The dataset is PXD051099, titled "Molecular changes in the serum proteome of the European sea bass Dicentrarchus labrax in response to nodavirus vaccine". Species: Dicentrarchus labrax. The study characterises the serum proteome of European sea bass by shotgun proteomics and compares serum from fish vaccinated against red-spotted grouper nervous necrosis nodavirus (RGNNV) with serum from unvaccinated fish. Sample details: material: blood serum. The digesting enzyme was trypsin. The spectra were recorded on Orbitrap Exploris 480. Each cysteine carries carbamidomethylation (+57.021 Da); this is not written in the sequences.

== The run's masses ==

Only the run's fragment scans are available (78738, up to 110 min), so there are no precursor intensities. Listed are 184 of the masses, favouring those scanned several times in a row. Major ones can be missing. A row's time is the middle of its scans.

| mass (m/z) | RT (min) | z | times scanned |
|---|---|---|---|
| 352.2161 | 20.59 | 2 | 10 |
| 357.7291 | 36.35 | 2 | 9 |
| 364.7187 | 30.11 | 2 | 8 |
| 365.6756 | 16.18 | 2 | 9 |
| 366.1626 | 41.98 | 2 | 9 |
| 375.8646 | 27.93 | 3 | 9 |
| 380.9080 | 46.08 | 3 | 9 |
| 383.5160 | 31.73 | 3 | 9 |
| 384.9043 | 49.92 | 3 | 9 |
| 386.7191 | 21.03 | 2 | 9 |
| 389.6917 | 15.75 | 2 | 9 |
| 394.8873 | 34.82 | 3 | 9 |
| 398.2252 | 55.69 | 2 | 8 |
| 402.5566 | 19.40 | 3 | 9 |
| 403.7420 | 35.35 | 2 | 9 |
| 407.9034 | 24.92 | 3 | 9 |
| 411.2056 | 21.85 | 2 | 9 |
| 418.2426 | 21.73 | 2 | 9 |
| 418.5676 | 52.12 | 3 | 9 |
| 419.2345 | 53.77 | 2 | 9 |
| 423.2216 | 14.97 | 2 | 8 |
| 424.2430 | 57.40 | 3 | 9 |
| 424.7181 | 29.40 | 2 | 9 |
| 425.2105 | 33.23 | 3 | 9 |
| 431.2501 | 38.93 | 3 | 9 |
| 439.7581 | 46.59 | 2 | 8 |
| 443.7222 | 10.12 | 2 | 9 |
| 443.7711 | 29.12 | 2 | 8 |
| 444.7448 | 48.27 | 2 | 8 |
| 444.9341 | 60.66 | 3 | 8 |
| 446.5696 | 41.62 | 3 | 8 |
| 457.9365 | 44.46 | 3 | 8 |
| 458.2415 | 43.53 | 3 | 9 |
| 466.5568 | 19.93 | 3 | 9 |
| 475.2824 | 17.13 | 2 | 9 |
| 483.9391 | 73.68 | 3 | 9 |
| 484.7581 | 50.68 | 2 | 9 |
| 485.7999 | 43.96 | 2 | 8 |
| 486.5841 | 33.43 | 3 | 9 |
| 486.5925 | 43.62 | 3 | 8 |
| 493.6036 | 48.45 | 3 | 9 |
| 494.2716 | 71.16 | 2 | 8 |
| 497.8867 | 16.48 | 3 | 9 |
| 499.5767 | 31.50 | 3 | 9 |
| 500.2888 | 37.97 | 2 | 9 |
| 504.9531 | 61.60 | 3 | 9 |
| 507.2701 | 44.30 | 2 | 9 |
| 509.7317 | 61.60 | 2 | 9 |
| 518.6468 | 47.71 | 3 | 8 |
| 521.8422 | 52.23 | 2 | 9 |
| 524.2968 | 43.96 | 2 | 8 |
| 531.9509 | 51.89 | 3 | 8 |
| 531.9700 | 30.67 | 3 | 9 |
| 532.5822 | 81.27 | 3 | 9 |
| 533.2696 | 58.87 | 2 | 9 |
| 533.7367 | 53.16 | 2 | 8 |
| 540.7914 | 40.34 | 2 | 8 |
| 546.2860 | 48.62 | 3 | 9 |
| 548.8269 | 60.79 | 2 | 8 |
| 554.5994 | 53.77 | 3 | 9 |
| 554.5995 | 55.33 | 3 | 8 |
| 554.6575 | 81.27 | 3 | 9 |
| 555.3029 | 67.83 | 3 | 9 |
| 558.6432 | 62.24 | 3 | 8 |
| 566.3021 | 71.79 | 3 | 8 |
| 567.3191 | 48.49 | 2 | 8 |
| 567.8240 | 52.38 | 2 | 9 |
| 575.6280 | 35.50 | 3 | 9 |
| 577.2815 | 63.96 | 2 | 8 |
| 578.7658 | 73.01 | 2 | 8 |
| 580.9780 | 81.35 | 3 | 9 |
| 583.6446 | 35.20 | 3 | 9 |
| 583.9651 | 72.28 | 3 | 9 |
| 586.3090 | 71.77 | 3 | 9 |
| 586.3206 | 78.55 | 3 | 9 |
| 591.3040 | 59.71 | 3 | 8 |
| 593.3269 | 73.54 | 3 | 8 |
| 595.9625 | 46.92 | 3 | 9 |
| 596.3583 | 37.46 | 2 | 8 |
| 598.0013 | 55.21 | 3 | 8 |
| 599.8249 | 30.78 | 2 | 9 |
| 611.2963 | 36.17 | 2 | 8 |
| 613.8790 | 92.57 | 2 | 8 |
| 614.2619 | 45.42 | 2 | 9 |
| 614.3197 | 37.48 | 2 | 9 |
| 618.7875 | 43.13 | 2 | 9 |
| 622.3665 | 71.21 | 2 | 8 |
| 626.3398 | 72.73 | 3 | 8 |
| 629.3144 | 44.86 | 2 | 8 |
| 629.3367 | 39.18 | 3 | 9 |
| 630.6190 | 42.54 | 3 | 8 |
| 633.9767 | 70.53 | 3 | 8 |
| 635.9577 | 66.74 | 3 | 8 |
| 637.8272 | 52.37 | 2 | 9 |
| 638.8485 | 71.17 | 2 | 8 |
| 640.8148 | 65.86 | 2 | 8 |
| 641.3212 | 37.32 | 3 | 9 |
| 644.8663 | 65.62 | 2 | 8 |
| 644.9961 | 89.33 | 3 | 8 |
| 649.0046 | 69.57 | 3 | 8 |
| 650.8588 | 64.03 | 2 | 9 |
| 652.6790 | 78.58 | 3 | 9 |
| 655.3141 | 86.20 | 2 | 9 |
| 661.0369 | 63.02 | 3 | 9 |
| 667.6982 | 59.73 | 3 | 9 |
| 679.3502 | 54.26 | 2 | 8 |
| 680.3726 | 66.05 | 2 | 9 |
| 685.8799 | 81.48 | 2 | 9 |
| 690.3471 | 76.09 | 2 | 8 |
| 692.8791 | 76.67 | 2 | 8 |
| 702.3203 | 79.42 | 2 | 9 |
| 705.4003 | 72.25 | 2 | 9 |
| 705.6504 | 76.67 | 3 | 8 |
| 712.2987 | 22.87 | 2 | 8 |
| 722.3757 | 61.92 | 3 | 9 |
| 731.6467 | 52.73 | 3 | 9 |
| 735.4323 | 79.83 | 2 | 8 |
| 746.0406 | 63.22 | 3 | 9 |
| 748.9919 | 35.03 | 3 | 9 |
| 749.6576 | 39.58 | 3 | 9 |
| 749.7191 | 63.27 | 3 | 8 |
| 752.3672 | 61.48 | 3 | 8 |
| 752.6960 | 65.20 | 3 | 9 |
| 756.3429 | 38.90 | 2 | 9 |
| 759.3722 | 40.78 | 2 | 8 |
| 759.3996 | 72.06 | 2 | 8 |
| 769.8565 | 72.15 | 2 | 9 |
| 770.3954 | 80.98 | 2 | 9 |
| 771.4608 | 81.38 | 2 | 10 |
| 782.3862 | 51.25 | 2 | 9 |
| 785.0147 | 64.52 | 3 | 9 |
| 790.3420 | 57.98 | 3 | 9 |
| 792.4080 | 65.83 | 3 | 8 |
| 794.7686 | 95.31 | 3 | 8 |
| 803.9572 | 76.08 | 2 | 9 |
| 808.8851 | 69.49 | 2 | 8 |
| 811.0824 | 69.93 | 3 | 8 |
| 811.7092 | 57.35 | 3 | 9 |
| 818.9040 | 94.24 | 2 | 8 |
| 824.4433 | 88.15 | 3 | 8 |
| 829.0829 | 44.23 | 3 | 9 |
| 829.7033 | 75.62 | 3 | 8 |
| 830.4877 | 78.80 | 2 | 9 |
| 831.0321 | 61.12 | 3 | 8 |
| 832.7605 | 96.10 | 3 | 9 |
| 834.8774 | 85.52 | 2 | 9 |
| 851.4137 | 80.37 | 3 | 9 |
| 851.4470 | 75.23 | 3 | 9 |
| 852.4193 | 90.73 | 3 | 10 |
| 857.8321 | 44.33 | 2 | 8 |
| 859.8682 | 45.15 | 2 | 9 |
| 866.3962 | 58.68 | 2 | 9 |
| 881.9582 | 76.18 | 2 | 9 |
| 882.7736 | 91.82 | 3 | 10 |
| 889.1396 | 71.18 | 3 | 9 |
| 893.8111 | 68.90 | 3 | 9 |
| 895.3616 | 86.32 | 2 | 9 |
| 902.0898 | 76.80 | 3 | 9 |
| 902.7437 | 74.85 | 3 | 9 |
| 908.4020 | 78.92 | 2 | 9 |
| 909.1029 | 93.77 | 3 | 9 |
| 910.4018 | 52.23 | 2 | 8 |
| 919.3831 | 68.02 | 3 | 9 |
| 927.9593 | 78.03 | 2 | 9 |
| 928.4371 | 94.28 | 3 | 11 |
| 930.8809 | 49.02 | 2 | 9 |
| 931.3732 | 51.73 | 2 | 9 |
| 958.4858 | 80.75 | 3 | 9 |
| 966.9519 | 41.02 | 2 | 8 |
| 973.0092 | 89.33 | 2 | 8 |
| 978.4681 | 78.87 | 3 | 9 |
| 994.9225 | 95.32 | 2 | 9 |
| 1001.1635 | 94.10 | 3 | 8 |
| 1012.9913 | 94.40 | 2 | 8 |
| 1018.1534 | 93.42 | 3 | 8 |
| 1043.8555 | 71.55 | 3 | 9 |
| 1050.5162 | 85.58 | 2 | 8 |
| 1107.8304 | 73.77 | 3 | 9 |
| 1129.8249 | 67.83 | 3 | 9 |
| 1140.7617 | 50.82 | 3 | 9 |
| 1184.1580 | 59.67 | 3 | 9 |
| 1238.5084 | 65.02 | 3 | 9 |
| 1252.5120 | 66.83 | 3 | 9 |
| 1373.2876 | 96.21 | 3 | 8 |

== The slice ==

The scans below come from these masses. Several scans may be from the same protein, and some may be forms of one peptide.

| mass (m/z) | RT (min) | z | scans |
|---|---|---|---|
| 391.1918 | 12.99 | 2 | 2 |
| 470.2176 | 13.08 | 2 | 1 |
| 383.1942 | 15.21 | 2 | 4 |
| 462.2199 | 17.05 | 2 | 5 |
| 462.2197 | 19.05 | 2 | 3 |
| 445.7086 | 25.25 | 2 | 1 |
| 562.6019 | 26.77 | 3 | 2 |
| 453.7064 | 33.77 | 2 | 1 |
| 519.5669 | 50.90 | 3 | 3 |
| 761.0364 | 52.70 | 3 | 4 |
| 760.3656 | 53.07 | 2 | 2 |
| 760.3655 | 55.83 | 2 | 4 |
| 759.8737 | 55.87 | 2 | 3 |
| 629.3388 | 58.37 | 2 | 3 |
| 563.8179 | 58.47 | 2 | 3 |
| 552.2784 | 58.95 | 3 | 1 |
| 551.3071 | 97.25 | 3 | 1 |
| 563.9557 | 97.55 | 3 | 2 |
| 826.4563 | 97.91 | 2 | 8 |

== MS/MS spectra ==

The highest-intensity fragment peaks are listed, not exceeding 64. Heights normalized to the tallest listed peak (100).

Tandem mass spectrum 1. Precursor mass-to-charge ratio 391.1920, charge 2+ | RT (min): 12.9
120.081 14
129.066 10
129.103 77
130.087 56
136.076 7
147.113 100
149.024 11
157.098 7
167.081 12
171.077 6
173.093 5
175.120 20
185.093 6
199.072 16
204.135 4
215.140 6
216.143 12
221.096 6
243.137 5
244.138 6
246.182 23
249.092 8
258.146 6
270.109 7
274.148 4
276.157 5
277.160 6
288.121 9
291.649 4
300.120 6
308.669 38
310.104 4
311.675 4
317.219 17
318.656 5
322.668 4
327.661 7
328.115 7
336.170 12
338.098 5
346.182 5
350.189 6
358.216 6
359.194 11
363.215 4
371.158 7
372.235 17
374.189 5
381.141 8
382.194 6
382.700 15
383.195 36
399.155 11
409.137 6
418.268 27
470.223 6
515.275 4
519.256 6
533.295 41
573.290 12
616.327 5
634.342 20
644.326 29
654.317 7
Annotated peaks: 147.113 (y1), 129.103 (y1-H2O), 130.087 (y1-NH3), 533.295 (y5), 308.669 (y6-H2O(2+)), 418.268 (y4), 246.182 (y2), 634.342 (y6), 317.219 (y3), 359.194 (prec-CH4SO(2+)), 288.121 (DTA internal), 249.092 (b2), 270.109 (DTA-H2O internal), 221.096 (a2), 258.146 (y5-H2O(2+)), 300.120 (b3-CH4SO), 185.093 (b2-CH4SO), 173.093 (TA internal), 616.327 (y6-H2O)
ID: M[Oxidation]TDTAVK
Probability: 0.99
From: Serpin peptidase inhibitor, clade G (C1 inhibitor), member 1 (serping1, A0A8C4IUI1)

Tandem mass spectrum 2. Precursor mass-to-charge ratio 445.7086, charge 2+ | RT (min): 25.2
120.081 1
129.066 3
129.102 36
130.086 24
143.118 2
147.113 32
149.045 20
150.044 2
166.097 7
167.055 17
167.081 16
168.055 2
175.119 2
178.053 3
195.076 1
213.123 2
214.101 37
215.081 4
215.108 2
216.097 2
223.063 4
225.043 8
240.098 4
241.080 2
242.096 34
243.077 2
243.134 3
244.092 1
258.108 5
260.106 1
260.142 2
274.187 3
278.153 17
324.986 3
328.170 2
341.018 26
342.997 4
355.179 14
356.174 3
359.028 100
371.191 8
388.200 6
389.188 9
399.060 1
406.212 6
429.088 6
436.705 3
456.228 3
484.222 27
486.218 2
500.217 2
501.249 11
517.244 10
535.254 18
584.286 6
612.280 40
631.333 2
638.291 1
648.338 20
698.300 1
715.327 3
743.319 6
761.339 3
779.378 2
Annotated peaks: 129.102 (y1-H2O), 147.113 (y1), 130.086 (y1-NH3), 648.338 (y5), 535.254 (y4), 278.153 (y2), 517.244 (y4-H2O), 389.188 (y3-NH3), 371.191 (IEQ internal), 388.200 (y3-H2O), 406.212 (y3), 436.705 (prec-H2O(2+)), 260.142 (y2-H2O), 328.170 (a3), 243.077 (b2), 779.378 (y6)
ID: [Gln->pyro-Glu]-QMIEQMK
Probability: 0.99
From: Serpin peptidase inhibitor, clade G (C1 inhibitor), member 1 (serping1, A0A8C4IUI1)

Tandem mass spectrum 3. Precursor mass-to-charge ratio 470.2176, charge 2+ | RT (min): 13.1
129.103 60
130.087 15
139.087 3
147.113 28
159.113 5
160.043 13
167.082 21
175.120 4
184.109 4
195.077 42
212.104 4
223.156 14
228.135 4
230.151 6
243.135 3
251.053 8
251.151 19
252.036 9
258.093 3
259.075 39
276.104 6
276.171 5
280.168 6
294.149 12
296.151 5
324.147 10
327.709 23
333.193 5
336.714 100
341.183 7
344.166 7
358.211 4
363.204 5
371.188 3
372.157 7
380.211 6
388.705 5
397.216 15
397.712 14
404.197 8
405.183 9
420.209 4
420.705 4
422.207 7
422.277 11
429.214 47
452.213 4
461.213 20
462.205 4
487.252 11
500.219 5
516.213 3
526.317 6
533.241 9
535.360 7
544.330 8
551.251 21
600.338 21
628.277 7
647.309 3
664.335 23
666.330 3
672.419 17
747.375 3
Annotated peaks: 129.103 (y1-H2O), 259.075 (b2-NH3), 147.113 (y1), 664.335 (y5), 600.338 (y5-CH4SO), 551.251 (y4), 461.213 (prec-H2O(2+)), 130.087 (y1-NH3), 294.149 (y2), 487.252 (y4-CH4SO), 533.241 (y4-H2O), 405.183 (y3-NH3), 404.197 (y3-H2O), 372.157 (b3-NH3), 422.207 (y3), 628.277 (b5-H2O), 230.151 (y2-CH4SO), 276.104 (b2), 500.219 (b4-H2O), 212.104 (b2-CH4SO), 358.211 (y3-CH4SO), 647.309 (y5-NH3), 258.093 (b2-H2O), 747.375 (y6-CH4SO)
ID: QM[Oxidation]IEQM[Oxidation]K
Probability: 0.99
From: Serpin peptidase inhibitor, clade G (C1 inhibitor), member 1 (serping1, A0A8C4IUI1)

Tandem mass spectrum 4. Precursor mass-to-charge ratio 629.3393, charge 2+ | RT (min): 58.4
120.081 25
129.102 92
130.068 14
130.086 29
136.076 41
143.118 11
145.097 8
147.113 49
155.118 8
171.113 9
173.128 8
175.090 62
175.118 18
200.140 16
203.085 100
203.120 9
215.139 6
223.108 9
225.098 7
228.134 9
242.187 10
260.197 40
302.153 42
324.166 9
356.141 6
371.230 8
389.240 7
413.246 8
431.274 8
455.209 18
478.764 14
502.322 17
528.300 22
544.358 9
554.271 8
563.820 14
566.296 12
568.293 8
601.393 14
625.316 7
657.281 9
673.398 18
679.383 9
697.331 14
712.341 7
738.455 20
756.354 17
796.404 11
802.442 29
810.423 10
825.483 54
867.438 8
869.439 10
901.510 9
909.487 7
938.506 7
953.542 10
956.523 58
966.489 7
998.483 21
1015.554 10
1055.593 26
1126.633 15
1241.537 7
Annotated peaks: 203.085 (b2), 129.102 (y1-H2O), 175.090 (a2), 956.523 (y8), 825.483 (y7), 147.113 (y1), 302.153 (b3), 260.197 (y2), 130.086 (y1-NH3), 1055.593 (y9), 528.300 (y9(2+)), 998.483 (b9), 738.455 (y6), 455.209 (VMSH internal), 756.354 (b7), 502.322 (y4), 1126.633 (y10), 563.820 (y10(2+)), 478.764 (y8(2+)), 601.393 (y5), 143.118 (AV-CO internal), 869.439 (b8), 242.187 (y2-H2O), 324.166 (SHV internal), 657.281 (b6), 171.113 (AV internal), 371.230 (y3-H2O), 413.246 (y7(2+)), 389.240 (y3), 938.506 (y8-H2O), 225.098 (SH internal), 356.141 (MSH internal)
ID: MAVMSHVIELK
Probability: 0.99
From: Serpin peptidase inhibitor, clade G (C1 inhibitor), member 1 (serping1, A0A8C4IUI1)

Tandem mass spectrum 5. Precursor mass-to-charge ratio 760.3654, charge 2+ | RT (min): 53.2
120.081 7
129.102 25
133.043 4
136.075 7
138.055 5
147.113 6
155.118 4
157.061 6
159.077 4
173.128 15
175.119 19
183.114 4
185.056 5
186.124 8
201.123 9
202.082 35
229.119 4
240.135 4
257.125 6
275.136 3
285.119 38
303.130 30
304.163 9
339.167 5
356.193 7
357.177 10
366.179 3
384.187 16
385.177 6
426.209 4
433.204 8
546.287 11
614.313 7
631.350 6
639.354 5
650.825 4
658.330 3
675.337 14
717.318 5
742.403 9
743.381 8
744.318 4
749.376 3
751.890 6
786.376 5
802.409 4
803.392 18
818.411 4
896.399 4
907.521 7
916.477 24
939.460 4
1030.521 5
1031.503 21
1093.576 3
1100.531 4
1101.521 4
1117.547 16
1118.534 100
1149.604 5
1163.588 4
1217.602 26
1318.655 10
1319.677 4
Annotated peaks: 1118.534 (y9), 285.119 (b3-H2O), 202.082 (b2), 303.130 (b3), 1217.602 (y10), 916.477 (y7), 1031.503 (y8), 175.119 (y1), 803.392 (y6), 384.187 (b4-H2O), 173.128 (TV-CO internal), 675.337 (y5), 546.287 (y4), 1318.655 (y11), 357.177 (DLQ internal), 304.163 (y2), 201.123 (TV internal), 433.204 (y3), 385.177 (b4-NH3), 185.056 (b2-NH3), 786.376 (y6-NH3), 1100.531 (y9-H2O), 183.114 (TV-H2O internal), 1101.521 (y9-NH3), 229.119 (DL internal), 650.825 (y11-H2O(2+)), 275.136 (a3)
ID: SNTVSDLQQ[Deamidated]LEER
Probability: 0.98
From: Serpin peptidase inhibitor, clade G (C1 inhibitor), member 1 (serping1, A0A8C4IUI1)

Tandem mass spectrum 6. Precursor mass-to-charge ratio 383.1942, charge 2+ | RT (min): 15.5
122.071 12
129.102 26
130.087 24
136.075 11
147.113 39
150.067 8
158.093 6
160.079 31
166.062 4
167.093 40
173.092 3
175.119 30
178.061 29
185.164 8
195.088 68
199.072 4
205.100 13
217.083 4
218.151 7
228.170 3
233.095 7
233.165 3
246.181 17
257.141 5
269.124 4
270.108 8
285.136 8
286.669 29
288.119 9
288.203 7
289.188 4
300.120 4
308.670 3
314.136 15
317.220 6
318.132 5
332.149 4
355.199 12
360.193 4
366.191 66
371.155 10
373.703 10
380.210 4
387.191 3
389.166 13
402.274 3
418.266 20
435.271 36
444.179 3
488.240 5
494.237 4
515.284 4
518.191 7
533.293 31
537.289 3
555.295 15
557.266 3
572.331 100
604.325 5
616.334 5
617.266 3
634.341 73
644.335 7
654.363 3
Compared with scan 1, the neutral mass is about 16.00 Da lighter. Recurring here: scan 1's y1, y2, y3, y4, y5 and y6. Moved by the same mass: that scan's b2 to 233.095.
Annotated peaks: 634.341 (y6), 147.113 (y1), 533.293 (y5), 129.102 (y1-H2O), 130.087 (y1-NH3), 418.266 (y4), 246.181 (y2), 389.166 (TDTA internal), 205.100 (a2), 288.119 (DTA internal), 270.108 (DTA-H2O internal), 233.095 (b2), 317.220 (y3), 616.334 (y6-H2O), 318.132 (TDT internal), 300.120 (TDT-H2O internal), 515.284 (y5-H2O), 228.170 (y2-H2O), 308.670 (y6-H2O(2+))
ID: MTDTAVK
Probability: 0.99
From: Serpin peptidase inhibitor, clade G (C1 inhibitor), member 1 (serping1, A0A8C4IUI1)

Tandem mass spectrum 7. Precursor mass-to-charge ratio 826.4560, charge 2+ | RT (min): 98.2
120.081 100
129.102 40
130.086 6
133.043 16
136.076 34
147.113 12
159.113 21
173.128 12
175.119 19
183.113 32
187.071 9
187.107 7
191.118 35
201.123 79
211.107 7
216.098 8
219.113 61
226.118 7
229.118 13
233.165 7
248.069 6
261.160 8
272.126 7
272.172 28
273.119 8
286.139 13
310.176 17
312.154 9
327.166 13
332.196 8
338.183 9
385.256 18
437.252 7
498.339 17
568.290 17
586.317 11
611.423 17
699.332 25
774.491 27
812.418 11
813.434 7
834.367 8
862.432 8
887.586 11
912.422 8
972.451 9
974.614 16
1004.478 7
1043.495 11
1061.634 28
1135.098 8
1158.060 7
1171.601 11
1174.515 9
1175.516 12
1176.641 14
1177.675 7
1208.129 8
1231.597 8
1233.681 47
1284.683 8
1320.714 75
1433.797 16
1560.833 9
Annotated peaks: 120.081 (imm. F), 201.123 (LS internal), 1320.714 (y12), 219.113 (b2), 1233.681 (y11), 191.118 (a2), 136.076 (imm. Y), 183.113 (LS-H2O internal), 272.172 (y2), 1061.634 (y9), 774.491 (y6), 175.119 (y1), 385.256 (y3), 498.339 (y4), 611.423 (y5), 1433.797 (y13), 173.128 (LS-CO internal), 332.196 (b3)
ID: FALSGDSSLYILLPR
Probability: 0.99
From: Serpin peptidase inhibitor, clade G (C1 inhibitor), member 1 (serping1, A0A8C4IUI1)

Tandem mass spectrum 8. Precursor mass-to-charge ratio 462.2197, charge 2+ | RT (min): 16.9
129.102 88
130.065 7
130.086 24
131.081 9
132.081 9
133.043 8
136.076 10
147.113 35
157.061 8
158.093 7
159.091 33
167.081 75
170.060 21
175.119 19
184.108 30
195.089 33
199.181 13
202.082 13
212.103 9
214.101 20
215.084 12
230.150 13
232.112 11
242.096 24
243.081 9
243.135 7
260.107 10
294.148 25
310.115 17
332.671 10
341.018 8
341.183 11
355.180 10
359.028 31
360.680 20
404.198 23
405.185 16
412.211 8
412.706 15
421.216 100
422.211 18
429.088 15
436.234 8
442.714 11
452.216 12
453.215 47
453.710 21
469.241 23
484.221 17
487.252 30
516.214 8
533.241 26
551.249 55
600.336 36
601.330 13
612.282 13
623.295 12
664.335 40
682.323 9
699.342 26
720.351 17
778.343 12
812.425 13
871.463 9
Compared with scan 3, this peptide measures about 16.00 Da lighter. Shared peaks include scan 3's y1, y2, y3, y4 and y5. Shifted by that mass: that scan's b2 to 260.107.
Annotated peaks: 129.102 (y1-H2O), 551.249 (y4), 453.215 (prec-H2O(2+)), 664.335 (y5), 600.336 (y5-CH4SO), 147.113 (y1), 487.252 (y4-CH4SO), 533.241 (y4-H2O), 294.148 (y2), 130.086 (y1-NH3), 242.096 (b2-H2O), 404.198 (y3-H2O), 453.710 (prec-NH3(2+)), 422.211 (y3), 484.221 (b4-H2O), 405.185 (y3-NH3), 230.150 (y2-CH4SO), 612.282 (b5-H2O), 778.343 (y6-NH3), 232.112 (a2), 332.671 (y5(2+)), 355.180 (b3-H2O), 260.107 (b2), 243.081 (b2-NH3)
ID: QMIEQM[Oxidation]K
Probability: 0.99
From: Serpin peptidase inhibitor, clade G (C1 inhibitor), member 1 (serping1, A0A8C4IUI1)

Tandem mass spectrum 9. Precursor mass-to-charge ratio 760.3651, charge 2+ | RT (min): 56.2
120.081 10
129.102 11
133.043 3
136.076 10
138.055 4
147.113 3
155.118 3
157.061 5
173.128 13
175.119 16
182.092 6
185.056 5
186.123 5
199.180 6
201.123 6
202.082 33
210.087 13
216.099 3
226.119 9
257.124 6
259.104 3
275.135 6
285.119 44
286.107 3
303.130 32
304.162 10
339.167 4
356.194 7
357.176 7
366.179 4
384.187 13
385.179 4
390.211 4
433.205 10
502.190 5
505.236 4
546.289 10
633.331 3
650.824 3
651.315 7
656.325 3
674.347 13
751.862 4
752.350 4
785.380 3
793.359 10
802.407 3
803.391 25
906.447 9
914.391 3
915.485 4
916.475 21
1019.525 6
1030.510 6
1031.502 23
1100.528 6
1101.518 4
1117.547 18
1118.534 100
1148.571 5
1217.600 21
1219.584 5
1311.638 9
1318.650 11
The same precursor as scan 5, but 3 min later. A modification may sit on another residue here, which would move the fragments between the two sites. Recurring here: scan 5's y3, y4, y6, y7, y8, y9, y10 and y11.
Annotated peaks: 1118.534 (y9), 285.119 (b3-H2O), 202.082 (b2), 303.130 (b3), 803.391 (y6), 1031.502 (y8), 1217.600 (y10), 916.475 (y7), 175.119 (y1), 384.187 (b4-H2O), 173.128 (TV-CO internal), 674.347 (y5), 1318.650 (y11), 304.162 (y2), 433.205 (y3), 546.289 (y4), 651.315 (y11-NH3(2+)), 201.123 (TV internal), 1100.528 (y9-H2O), 275.135 (a3), 185.056 (b2-NH3), 785.380 (y6-H2O), 650.824 (y11-H2O(2+)), 286.107 (b3-NH3), 216.099 (NT internal)
ID: SNTVSDLQ[Deamidated]QLEER
Probability: 0.98
From: Serpin peptidase inhibitor, clade G (C1 inhibitor), member 1 (serping1, A0A8C4IUI1)

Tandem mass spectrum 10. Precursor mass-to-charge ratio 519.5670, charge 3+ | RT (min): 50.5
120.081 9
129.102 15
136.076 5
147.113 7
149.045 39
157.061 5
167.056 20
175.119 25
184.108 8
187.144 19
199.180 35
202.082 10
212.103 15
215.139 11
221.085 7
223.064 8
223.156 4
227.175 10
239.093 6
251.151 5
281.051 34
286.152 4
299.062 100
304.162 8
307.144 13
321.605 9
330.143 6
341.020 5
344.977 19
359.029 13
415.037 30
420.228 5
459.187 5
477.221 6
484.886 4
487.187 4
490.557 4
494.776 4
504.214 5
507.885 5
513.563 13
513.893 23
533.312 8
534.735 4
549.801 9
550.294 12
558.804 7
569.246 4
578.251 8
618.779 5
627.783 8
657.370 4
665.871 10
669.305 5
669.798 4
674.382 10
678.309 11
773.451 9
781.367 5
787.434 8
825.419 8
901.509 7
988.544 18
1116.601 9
Compared with scan 5, this peptide measures about 36.96 Da heavier. Recurring here: scan 5's b2, y1 and y2.
Annotated peaks: 175.119 (y1), 513.893 (prec-NH3(3+)), 513.563 (prec-H2O(3+)), 678.309 (y11(2+)), 202.082 (b2), 304.162 (y2), 578.251 (y9(2+)), 627.783 (y10(2+)), 618.779 (y10-H2O(2+)), 669.305 (y11-H2O(2+)), 286.152 (y2-H2O), 534.735 (y8(2+)), 669.798 (y11-NH3(2+)), 490.557 (y12(3+)), 569.246 (y9-H2O(2+))
ID: SNTVSDLQQLEER + a calcium ion in place of two protons (+37.947 Da) (site open)
Probability: 0.90
From: Serpin peptidase inhibitor, clade G (C1 inhibitor), member 1 (serping1, A0A8C4IUI1)

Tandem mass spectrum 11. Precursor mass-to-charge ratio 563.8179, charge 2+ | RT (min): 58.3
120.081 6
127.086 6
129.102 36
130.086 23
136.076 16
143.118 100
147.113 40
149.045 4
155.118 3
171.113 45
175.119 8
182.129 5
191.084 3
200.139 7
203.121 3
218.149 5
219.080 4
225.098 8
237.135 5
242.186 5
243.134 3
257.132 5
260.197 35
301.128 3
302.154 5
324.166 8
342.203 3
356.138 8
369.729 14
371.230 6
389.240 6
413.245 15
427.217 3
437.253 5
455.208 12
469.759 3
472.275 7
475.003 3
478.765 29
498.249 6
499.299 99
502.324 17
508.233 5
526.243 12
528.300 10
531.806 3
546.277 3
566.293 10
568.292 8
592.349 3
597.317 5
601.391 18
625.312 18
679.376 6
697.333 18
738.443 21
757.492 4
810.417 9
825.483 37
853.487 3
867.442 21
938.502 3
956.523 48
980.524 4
Relative to scan 4, this peptide measures about 131.04 Da lighter. Shared peaks include scan 4's y3, y4, y5, y7, y7(2+), y8, y8(2+) and y9(2+). Moved by the same mass: scan 4's b3 to 171.113 (b2 here), b6 to 526.243 (b5 here), b7 to 625.312 (b6 here), b9 to 867.442 (b8 here).
Annotated peaks: 143.118 (a2), 956.523 (y8), 171.113 (b2), 147.113 (y1), 825.483 (y7), 129.102 (y1-H2O), 260.197 (y2), 478.765 (y8(2+)), 130.086 (y1-NH3), 867.442 (b8), 601.391 (y5), 625.312 (b6), 502.324 (y4), 413.245 (y7(2+)), 369.729 (y6(2+)), 455.208 (VMSH internal), 526.243 (b5), 528.300 (y9(2+)), 356.138 (MSH internal), 225.098 (SH internal), 324.166 (SHV internal), 389.240 (y3), 498.249 (a5), 371.230 (y3-H2O), 508.233 (b5-H2O), 597.317 (a6), 237.135 (HV internal), 437.253 (SHVI internal), 242.186 (y2-H2O), 302.154 (b3), 219.080 (MS internal), 980.524 (b9), 243.134 (IE internal), 342.203 (VIE internal), 469.759 (y8-H2O(2+)), 191.084 (MS-CO internal)
ID: AVMSHVIELK
Probability: 0.99
From: Serpin peptidase inhibitor, clade G (C1 inhibitor), member 1 (serping1, A0A8C4IUI1)

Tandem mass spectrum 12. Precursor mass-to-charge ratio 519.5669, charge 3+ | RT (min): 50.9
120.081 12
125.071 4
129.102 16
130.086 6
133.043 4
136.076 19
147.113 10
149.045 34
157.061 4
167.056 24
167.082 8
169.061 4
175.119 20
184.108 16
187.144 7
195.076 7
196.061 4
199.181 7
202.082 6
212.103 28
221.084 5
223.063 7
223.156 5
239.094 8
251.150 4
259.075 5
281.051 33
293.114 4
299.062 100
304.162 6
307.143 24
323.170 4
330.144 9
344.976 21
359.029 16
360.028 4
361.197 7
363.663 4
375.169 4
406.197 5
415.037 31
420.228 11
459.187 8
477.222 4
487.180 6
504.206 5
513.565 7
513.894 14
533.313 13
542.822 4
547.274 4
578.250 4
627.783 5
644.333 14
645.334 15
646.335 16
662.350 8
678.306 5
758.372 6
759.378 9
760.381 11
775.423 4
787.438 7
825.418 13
Annotated peaks: 175.119 (y1), 513.894 (prec-NH3(3+)), 513.565 (prec-H2O(3+)), 304.162 (y2), 202.082 (b2), 627.783 (y10(2+)), 678.306 (y11(2+)), 578.250 (y9(2+))
ID: SNTVSDLQQLEER, carrying a calcium ion in place of two protons (+37.947 Da) at an undetermined site
Probability: 0.35
From: Serpin peptidase inhibitor, clade G (C1 inhibitor), member 1 (serping1, A0A8C4IUI1), if the peptide is right

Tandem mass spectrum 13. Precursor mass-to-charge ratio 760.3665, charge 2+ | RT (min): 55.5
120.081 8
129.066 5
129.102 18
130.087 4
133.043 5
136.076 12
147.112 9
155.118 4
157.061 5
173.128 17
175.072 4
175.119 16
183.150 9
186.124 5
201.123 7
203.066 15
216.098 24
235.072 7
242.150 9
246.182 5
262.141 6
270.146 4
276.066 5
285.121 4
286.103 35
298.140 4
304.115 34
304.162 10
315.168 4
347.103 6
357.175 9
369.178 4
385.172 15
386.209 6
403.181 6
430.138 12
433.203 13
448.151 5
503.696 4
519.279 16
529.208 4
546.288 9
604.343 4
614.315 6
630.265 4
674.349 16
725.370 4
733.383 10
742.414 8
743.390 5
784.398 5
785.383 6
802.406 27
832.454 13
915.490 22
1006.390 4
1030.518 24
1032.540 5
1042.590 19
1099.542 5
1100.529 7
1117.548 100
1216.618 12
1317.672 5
Same precursor as scan 5, but 2 min later. A modification may sit on another residue here, which would move the fragments between the two sites. Shared peaks include scan 5's y1, y2, y3 and y4.
Annotated peaks: 1117.548 (y9), 286.103 (b3-H2O), 304.115 (b3), 802.406 (y6), 1030.518 (y8), 915.490 (y7), 173.128 (TV-CO internal), 175.119 (y1), 674.349 (y5), 385.172 (b4-H2O), 203.066 (b2), 433.203 (y3), 1216.618 (y10), 304.162 (y2), 546.288 (y4), 242.150 (LQ internal), 357.175 (DLQ internal), 1100.529 (y9-NH3), 201.123 (TV internal), 403.181 (b4), 785.383 (y6-NH3), 784.398 (y6-H2O), 1099.542 (y9-H2O), 1317.672 (y11), 175.072 (a2)
ID: SN[Deamidated]TVSDLQQLEER
Probability: 0.98
From: Serpin peptidase inhibitor, clade G (C1 inhibitor), member 1 (serping1, A0A8C4IUI1)

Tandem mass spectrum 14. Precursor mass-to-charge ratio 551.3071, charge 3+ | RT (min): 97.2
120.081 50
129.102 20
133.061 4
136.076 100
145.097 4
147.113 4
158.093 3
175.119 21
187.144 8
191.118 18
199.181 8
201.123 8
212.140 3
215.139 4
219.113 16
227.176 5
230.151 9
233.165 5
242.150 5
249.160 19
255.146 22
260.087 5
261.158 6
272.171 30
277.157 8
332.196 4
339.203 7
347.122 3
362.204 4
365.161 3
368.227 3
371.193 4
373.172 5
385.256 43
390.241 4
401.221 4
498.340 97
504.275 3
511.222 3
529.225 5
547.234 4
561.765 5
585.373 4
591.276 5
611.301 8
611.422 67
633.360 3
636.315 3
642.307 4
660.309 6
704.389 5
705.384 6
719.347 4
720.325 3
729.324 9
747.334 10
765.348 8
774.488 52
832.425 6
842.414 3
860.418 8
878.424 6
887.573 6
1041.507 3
The same neutral mass as scan 7, in a different charge state. The peaks in common include that scan's b2, b3, y1, y2, y3, y4, y5 and y6.
Annotated peaks: 136.076 (imm. Y), 498.340 (y4), 611.422 (y5), 774.488 (y6), 120.081 (imm. F), 385.256 (y3), 272.171 (y2), 255.146 (y2-NH3), 175.119 (y1), 249.160 (LY-CO internal), 191.118 (a2), 219.113 (b2), 747.334 (b8-H2O), 860.418 (b9-H2O), 765.348 (b8), 199.181 (IL-CO internal), 201.123 (LS internal), 277.157 (LY internal), 878.424 (b9), 887.573 (y7), 591.276 (b6), 227.176 (IL internal), 373.172 (LSGD internal), 260.087 (SGD internal), 401.221 (b4-H2O), 332.196 (b3), 390.241 (LYI internal), 347.122 (SGDS internal), 368.227 (y3-NH3), 158.093 (y1-NH3)
ID: FALSGDSSLYILLPR
Probability: 0.99
From: Serpin peptidase inhibitor, clade G (C1 inhibitor), member 1 (serping1, A0A8C4IUI1)
Likely also present: LQEIFEAIAASITKN/3 at m/z 549.97, with 133.061 (y1), 242.150 (b2), 261.158 (y2), 362.204 (y3), 371.193 (b3), 633.360 (y6), 704.389 (y7)

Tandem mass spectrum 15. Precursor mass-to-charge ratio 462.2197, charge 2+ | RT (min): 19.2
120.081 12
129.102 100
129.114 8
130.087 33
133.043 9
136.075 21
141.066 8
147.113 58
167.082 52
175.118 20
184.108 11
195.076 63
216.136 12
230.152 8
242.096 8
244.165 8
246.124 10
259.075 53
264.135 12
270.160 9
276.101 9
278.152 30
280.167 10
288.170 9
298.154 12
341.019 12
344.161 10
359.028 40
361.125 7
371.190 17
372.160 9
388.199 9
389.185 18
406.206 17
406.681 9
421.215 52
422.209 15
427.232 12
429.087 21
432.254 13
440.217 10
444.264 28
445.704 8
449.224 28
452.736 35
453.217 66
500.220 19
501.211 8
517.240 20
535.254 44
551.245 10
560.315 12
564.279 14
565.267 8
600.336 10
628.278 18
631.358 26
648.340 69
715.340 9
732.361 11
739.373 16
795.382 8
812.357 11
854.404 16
Relative to scan 3, this peptide measures about 16.00 Da lighter. Shared peaks include that scan's b2 and y1. Shifted by that mass: scan 3's y2 to 278.152, y3 to 406.206, y4 to 535.254, y5 to 648.340.
Annotated peaks: 129.102 (y1-H2O), 648.340 (y5), 453.217 (prec-H2O(2+)), 147.113 (y1), 259.075 (b2-NH3), 535.254 (y4), 130.087 (y1-NH3), 278.152 (y2), 517.240 (y4-H2O), 500.220 (b4-H2O), 389.185 (b3), 628.278 (b5-H2O), 406.206 (y3), 371.190 (IEQ internal), 388.199 (y3-H2O), 276.101 (b2), 372.160 (b3-NH3), 795.382 (y6)
ID: QM[Oxidation]IEQMK
Probability: 0.99
From: Serpin peptidase inhibitor, clade G (C1 inhibitor), member 1 (serping1, A0A8C4IUI1)

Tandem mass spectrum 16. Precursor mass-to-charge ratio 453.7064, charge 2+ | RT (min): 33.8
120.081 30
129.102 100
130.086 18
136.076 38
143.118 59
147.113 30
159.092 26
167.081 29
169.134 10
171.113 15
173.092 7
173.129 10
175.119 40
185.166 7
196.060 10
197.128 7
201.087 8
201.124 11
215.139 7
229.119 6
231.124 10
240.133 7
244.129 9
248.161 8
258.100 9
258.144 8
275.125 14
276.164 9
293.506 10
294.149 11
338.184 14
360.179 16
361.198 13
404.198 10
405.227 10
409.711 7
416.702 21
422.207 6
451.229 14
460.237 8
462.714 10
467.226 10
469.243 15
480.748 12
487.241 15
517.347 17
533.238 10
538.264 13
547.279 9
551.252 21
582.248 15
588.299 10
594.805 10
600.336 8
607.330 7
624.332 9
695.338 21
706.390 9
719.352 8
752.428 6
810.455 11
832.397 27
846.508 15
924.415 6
Relative to scan 2, the neutral mass is about 16.00 Da heavier. Recurring here: that scan's y1. Moved by the same mass: that scan's y2 to 294.149, y3 to 422.207, y4 to 551.252.
Annotated peaks: 129.102 (y1-H2O), 147.113 (y1), 551.252 (y4), 130.086 (y1-NH3), 294.149 (y2), 404.198 (y3-H2O), 533.238 (y4-H2O), 600.336 (y5-CH4SO), 422.207 (y3)
ID: [Gln->pyro-Glu]-QMIEQM[Oxidation]K
Probability: 0.90
From: Serpin peptidase inhibitor, clade G (C1 inhibitor), member 1 (serping1, A0A8C4IUI1)
Likely also present: AVIDKHIDEYR/3 at m/z 453.57, with 171.113 (b2), 175.119 (y1), 338.184 (y2), 467.226 (y3), 582.248 (y4), 695.338 (y5), 832.397 (y6)

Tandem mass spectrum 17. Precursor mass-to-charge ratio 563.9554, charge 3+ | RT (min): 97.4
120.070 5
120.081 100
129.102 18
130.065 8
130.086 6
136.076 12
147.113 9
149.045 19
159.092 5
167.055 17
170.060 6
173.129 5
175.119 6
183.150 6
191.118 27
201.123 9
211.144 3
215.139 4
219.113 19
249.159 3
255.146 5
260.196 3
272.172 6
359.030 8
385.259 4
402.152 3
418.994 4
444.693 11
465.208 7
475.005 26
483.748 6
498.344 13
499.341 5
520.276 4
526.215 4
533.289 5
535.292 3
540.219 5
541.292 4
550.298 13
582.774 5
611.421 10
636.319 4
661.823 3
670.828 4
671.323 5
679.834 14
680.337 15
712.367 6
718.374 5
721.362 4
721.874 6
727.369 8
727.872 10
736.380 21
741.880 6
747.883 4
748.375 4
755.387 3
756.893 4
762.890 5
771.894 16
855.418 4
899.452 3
Compared with scan 14, the neutral mass is about 37.94 Da heavier. Recurring here: that scan's b2, y1, y2, y3, y4 and y5.
Annotated peaks: 120.081 (imm. F), 191.118 (a2), 736.380 (y13(2+)), 219.113 (b2), 771.894 (y14(2+)), 680.337 (y12(2+) isotope), 679.834 (y12(2+)), 498.344 (y4), 136.076 (imm. Y), 727.872 (y13-NH3(2+)), 611.421 (y5), 201.123 (LS internal), 727.369 (y13-H2O(2+)), 183.150 (LP-CO internal), 272.172 (y2), 175.119 (y1), 671.323 (y12-NH3(2+)), 762.890 (y14-H2O(2+)), 173.129 (LS-CO internal), 255.146 (y2-NH3), 636.319 (y11(2+)), 670.828 (y12-H2O(2+)), 385.259 (y3), 211.144 (LP internal)
ID: FALSGDSSLYILLPR plus a calcium ion in place of two protons (+37.947 Da), site not determined
Probability: 0.90
From: Serpin peptidase inhibitor, clade G (C1 inhibitor), member 1 (serping1, A0A8C4IUI1)

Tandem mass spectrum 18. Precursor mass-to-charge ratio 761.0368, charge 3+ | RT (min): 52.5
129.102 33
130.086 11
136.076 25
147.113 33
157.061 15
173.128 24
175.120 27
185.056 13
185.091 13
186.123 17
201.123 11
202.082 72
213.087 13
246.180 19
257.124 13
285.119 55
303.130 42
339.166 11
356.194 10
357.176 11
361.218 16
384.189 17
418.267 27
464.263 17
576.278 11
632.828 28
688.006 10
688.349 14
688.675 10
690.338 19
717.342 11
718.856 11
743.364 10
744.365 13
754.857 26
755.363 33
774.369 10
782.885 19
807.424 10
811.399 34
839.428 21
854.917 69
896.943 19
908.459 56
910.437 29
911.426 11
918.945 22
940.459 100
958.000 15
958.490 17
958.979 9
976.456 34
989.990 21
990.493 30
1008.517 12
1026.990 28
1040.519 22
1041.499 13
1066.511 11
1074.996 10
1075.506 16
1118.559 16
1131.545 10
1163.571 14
Relative to scan 1, this peptide measures about 1499.72 Da heavier. Shared peaks include scan 1's y1, y2 and y4.
Annotated peaks: 940.459 (y16(2+)), 202.082 (b2), 908.459 (y16-CH4SO(2+)), 285.119 (b3-H2O), 303.130 (b3), 129.102 (y1-H2O), 147.113 (y1), 755.363 (prec-NH3(3+)), 990.493 (y17(2+) isotope), 418.267 (y4), 1040.519 (y18(2+)), 989.990 (y17(2+)), 839.428 (y14(2+)), 782.885 (y13(2+)), 896.943 (y15(2+)), 246.180 (y2), 384.189 (b4-H2O), 185.056 (b2-NH3), 257.124 (QQ internal), 1008.517 (y18-CH4SO(2+)), 357.176 (DLQ internal), 130.086 (y1-NH3), 717.342 (b7), 201.123 (y4-NH3(2+)), 718.856 (y12(2+)), 1066.511 (y9), 774.369 (y13-NH3(2+)), 807.424 (y14-CH4SO(2+))
ID: SNTVSDLQQLEERM[Oxidation]TDTAVK
Probability: 0.99
From: Serpin peptidase inhibitor, clade G (C1 inhibitor), member 1 (serping1, A0A8C4IUI1)

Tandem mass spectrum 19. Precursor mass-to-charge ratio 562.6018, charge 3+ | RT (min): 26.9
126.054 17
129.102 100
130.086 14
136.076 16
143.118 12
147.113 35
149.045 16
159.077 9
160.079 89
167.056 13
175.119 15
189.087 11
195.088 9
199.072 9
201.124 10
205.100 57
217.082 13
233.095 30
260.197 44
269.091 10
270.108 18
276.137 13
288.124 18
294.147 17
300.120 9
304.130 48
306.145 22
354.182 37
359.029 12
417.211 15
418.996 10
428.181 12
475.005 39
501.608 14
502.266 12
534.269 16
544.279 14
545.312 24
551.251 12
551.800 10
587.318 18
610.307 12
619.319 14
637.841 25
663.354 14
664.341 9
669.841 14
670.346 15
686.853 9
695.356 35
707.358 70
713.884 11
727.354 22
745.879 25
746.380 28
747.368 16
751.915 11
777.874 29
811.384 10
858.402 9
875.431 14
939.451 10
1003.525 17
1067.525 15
Compared with scan 3, this peptide measures about 746.36 Da heavier. Recurring here: that scan's y1, y2, y4 and y5.
Annotated peaks: 129.102 (y1-H2O), 205.100 (a2), 147.113 (y1), 695.356 (y12-CH4SO(2+)), 233.095 (b2), 777.874 (y13(2+)), 746.380 (y13-CH4SO(2+) isotope), 745.879 (y13-CH4SO(2+)), 637.841 (y11-CH4SO(2+)), 727.354 (y12(2+)), 587.318 (y10-CH4SO(2+)), 1003.525 (y8-CH4SO), 294.147 (y2), 534.269 (y8(2+)), 747.368 (b7), 670.346 (y11(2+) isotope), 1067.525 (y8), 619.319 (y10(2+)), 669.841 (y11(2+)), 875.431 (b8), 130.086 (y1-NH3), 276.137 (y2-H2O), 610.307 (y10-H2O(2+)), 551.251 (y4), 502.266 (y8-CH4SO(2+)), 858.402 (b8-NH3), 664.341 (y5)
ID: MTDTAVKQM[Oxidation]IEQM[Oxidation]K
Probability: 0.99
From: Serpin peptidase inhibitor, clade G (C1 inhibitor), member 1 (serping1, A0A8C4IUI1)

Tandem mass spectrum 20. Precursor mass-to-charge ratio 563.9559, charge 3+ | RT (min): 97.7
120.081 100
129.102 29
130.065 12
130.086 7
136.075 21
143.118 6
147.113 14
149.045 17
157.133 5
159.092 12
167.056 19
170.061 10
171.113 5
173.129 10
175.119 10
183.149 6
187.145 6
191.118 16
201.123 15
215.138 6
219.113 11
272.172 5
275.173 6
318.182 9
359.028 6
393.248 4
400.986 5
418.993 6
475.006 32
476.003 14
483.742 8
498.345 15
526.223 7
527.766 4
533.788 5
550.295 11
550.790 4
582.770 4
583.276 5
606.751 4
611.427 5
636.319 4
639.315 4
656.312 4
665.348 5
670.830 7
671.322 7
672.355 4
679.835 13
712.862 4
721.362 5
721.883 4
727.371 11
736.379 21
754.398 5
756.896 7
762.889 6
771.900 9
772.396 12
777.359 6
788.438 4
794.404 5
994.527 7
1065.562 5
The same precursor as scan 17 and at about the same time. Recurring here: that scan's y1, y2, y4, y5, y11(2+), y12(2+), y13(2+) and y14(2+).
Annotated peaks: 120.081 (imm. F), 736.379 (y13(2+)), 136.075 (imm. Y), 191.118 (a2), 498.345 (y4), 679.835 (y12(2+)), 772.396 (y14(2+) isotope), 219.113 (b2), 727.371 (y13-H2O(2+)), 175.119 (y1), 771.900 (y14(2+)), 670.830 (y12-H2O(2+)), 671.322 (y12-NH3(2+)), 762.889 (y14-H2O(2+)), 611.427 (y5), 272.172 (y2), 636.319 (y11(2+))
ID: FALSGDSSLYILLPR plus a calcium ion in place of two protons (+37.947 Da), site not determined
Probability: 0.90
From: Serpin peptidase inhibitor, clade G (C1 inhibitor), member 1 (serping1, A0A8C4IUI1)

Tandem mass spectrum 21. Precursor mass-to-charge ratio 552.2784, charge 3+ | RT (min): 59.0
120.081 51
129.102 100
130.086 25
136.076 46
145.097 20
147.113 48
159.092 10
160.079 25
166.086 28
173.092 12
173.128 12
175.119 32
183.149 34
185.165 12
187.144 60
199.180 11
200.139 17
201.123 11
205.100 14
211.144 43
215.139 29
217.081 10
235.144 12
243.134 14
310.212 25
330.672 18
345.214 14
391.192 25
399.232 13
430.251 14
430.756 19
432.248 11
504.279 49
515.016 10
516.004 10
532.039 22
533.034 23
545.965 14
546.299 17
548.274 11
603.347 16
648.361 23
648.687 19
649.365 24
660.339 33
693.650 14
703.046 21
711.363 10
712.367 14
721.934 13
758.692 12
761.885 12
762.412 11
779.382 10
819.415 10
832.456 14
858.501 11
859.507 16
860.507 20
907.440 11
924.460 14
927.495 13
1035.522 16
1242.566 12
Annotated peaks: 129.102 (y1-H2O), 147.113 (y1), 130.086 (y1-NH3), 205.100 (a2), 761.885 (y13(2+)), 907.440 (y7), 711.363 (y12(2+)), 779.382 (y6)
ID: MTDTAVKQMIEQMK selected as M+1
Probability: 0.85
From: Serpin peptidase inhibitor, clade G (C1 inhibitor), member 1 (serping1, A0A8C4IUI1)

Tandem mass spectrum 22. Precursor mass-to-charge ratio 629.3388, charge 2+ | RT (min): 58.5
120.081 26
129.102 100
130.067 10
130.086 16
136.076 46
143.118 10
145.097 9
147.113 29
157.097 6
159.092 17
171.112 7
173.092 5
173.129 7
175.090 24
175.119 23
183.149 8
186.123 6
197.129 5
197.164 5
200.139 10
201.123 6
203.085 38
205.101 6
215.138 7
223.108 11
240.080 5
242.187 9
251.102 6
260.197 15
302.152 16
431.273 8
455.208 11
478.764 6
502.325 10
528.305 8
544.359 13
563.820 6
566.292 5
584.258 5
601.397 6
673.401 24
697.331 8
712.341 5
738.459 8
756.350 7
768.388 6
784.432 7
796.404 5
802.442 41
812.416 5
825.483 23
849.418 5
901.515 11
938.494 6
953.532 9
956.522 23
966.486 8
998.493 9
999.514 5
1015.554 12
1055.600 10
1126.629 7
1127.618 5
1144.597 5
The same precursor as scan 4 and at about the same time. The peaks in common include that scan's y6, y7, y8, y8(2+), y9, y9(2+), y10 and y10(2+).
Annotated peaks: 129.102 (y1-H2O), 203.085 (b2), 147.113 (y1), 175.090 (a2), 956.522 (y8), 825.483 (y7), 302.152 (b3), 130.086 (y1-NH3), 260.197 (y2), 455.208 (VMSH internal), 1055.600 (y9), 502.325 (y4), 998.493 (b9), 242.187 (y2-H2O), 738.459 (y6), 528.305 (y9(2+)), 756.350 (b7), 1126.629 (y10), 563.820 (y10(2+)), 601.397 (y5), 478.764 (y8(2+))
ID: MAVMSHVIELK
Probability: 0.99
From: Serpin peptidase inhibitor, clade G (C1 inhibitor), member 1 (serping1, A0A8C4IUI1)

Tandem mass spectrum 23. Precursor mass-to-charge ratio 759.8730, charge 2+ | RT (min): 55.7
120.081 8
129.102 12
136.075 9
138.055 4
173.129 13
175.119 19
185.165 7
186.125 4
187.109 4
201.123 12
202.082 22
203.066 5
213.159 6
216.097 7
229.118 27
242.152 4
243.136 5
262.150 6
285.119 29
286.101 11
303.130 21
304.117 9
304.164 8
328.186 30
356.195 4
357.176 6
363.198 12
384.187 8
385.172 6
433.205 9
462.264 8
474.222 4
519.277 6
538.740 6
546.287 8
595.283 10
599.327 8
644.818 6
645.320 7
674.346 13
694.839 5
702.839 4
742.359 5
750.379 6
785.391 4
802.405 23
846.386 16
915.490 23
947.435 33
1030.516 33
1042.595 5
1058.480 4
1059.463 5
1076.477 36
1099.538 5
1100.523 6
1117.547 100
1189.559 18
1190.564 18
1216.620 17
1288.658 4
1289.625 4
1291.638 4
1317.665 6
Relative to scan 9, this peptide measures about 0.98 Da lighter. The peaks in common include that scan's b2, b3, y1, y2, y3, y4 and y5. Shifted by that mass: that scan's y6 to 802.405, y7 to 915.490, y8 to 1030.516, y9 to 1117.547, y10 to 1216.620.
Annotated peaks: 1117.547 (y9), 1030.516 (y8), 285.119 (b3-H2O), 229.118 (DL internal), 915.490 (y7), 802.405 (y6), 202.082 (b2), 303.130 (b3), 175.119 (y1), 1216.620 (y10), 674.346 (y5), 173.129 (TV-CO internal), 201.123 (TV internal), 286.101 (b3-NH3), 433.205 (y3), 384.187 (b4-H2O), 304.164 (y2), 546.287 (y4), 216.097 (NT internal), 1100.523 (y9-NH3), 1317.665 (y11), 357.176 (DLQ internal), 385.172 (b4-NH3), 203.066 (SD internal), 243.136 (LE internal), 1099.538 (y9-H2O), 187.109 (VS internal), 242.152 (LQ internal)
ID: SNTVSDLQQLEER
Probability: 0.99
From: Serpin peptidase inhibitor, clade G (C1 inhibitor), member 1 (serping1, A0A8C4IUI1)

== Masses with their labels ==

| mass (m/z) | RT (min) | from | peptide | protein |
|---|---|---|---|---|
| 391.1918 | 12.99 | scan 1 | M[Oxidation]TDTAVK | serping1 |
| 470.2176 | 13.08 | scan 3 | QM[Oxidation]IEQM[Oxidation]K | serping1 |
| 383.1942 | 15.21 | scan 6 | MTDTAVK | serping1 |
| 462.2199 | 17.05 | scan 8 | QMIEQM[Oxidation]K | serping1 |
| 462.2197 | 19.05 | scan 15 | QM[Oxidation]IEQMK | serping1 |
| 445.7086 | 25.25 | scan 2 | [Gln->pyro-Glu]-QMIEQMK | serping1 |
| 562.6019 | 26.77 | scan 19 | MTDTAVKQM[Oxidation]IEQM[Oxidation]K | serping1 |
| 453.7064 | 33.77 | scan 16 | [Gln->pyro-Glu]-QMIEQM[Oxidation]K | serping1 |
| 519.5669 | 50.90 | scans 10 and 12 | SNTVSDLQQLEER plus a calcium ion in place of two protons (+37.947 Da), site not determined | serping1 |
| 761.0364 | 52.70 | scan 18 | SNTVSDLQQLEERM[Oxidation]TDTAVK | serping1 |
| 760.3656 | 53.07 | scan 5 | SNTVSDLQQ[Deamidated]LEER | serping1 |
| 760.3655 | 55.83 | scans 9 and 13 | SNTVSDLQ[Deamidated]QLEER | serping1 |
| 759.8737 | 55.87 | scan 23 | SNTVSDLQQLEER | serping1 |
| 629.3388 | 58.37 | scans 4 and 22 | MAVMSHVIELK | serping1 |
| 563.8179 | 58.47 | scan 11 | AVMSHVIELK | serping1 |
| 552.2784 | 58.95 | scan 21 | MTDTAVKQMIEQMK selected as M+1 | serping1 |
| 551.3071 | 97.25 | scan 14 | FALSGDSSLYILLPR | serping1 |
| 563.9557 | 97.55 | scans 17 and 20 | FALSGDSSLYILLPR, carrying a calcium ion in place of two protons (+37.947 Da) at an undetermined site | serping1 |
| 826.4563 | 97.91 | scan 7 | FALSGDSSLYILLPR | serping1 |

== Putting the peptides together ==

- Scans 1, 2, 3, 4, 5, 6, 7, 8, 9, 10, 11, 13, 14, 15, 16, 17, 18, 19, 20, 21, 22 and 23: 8 peptides of Serpin peptidase inhibitor, clade G (C1 inhibitor), member 1 (serping1, A0A8C4IUI1). These scans cover residues 430-440 and 446-487 of its 598 residues. Scan 12 may belong here too.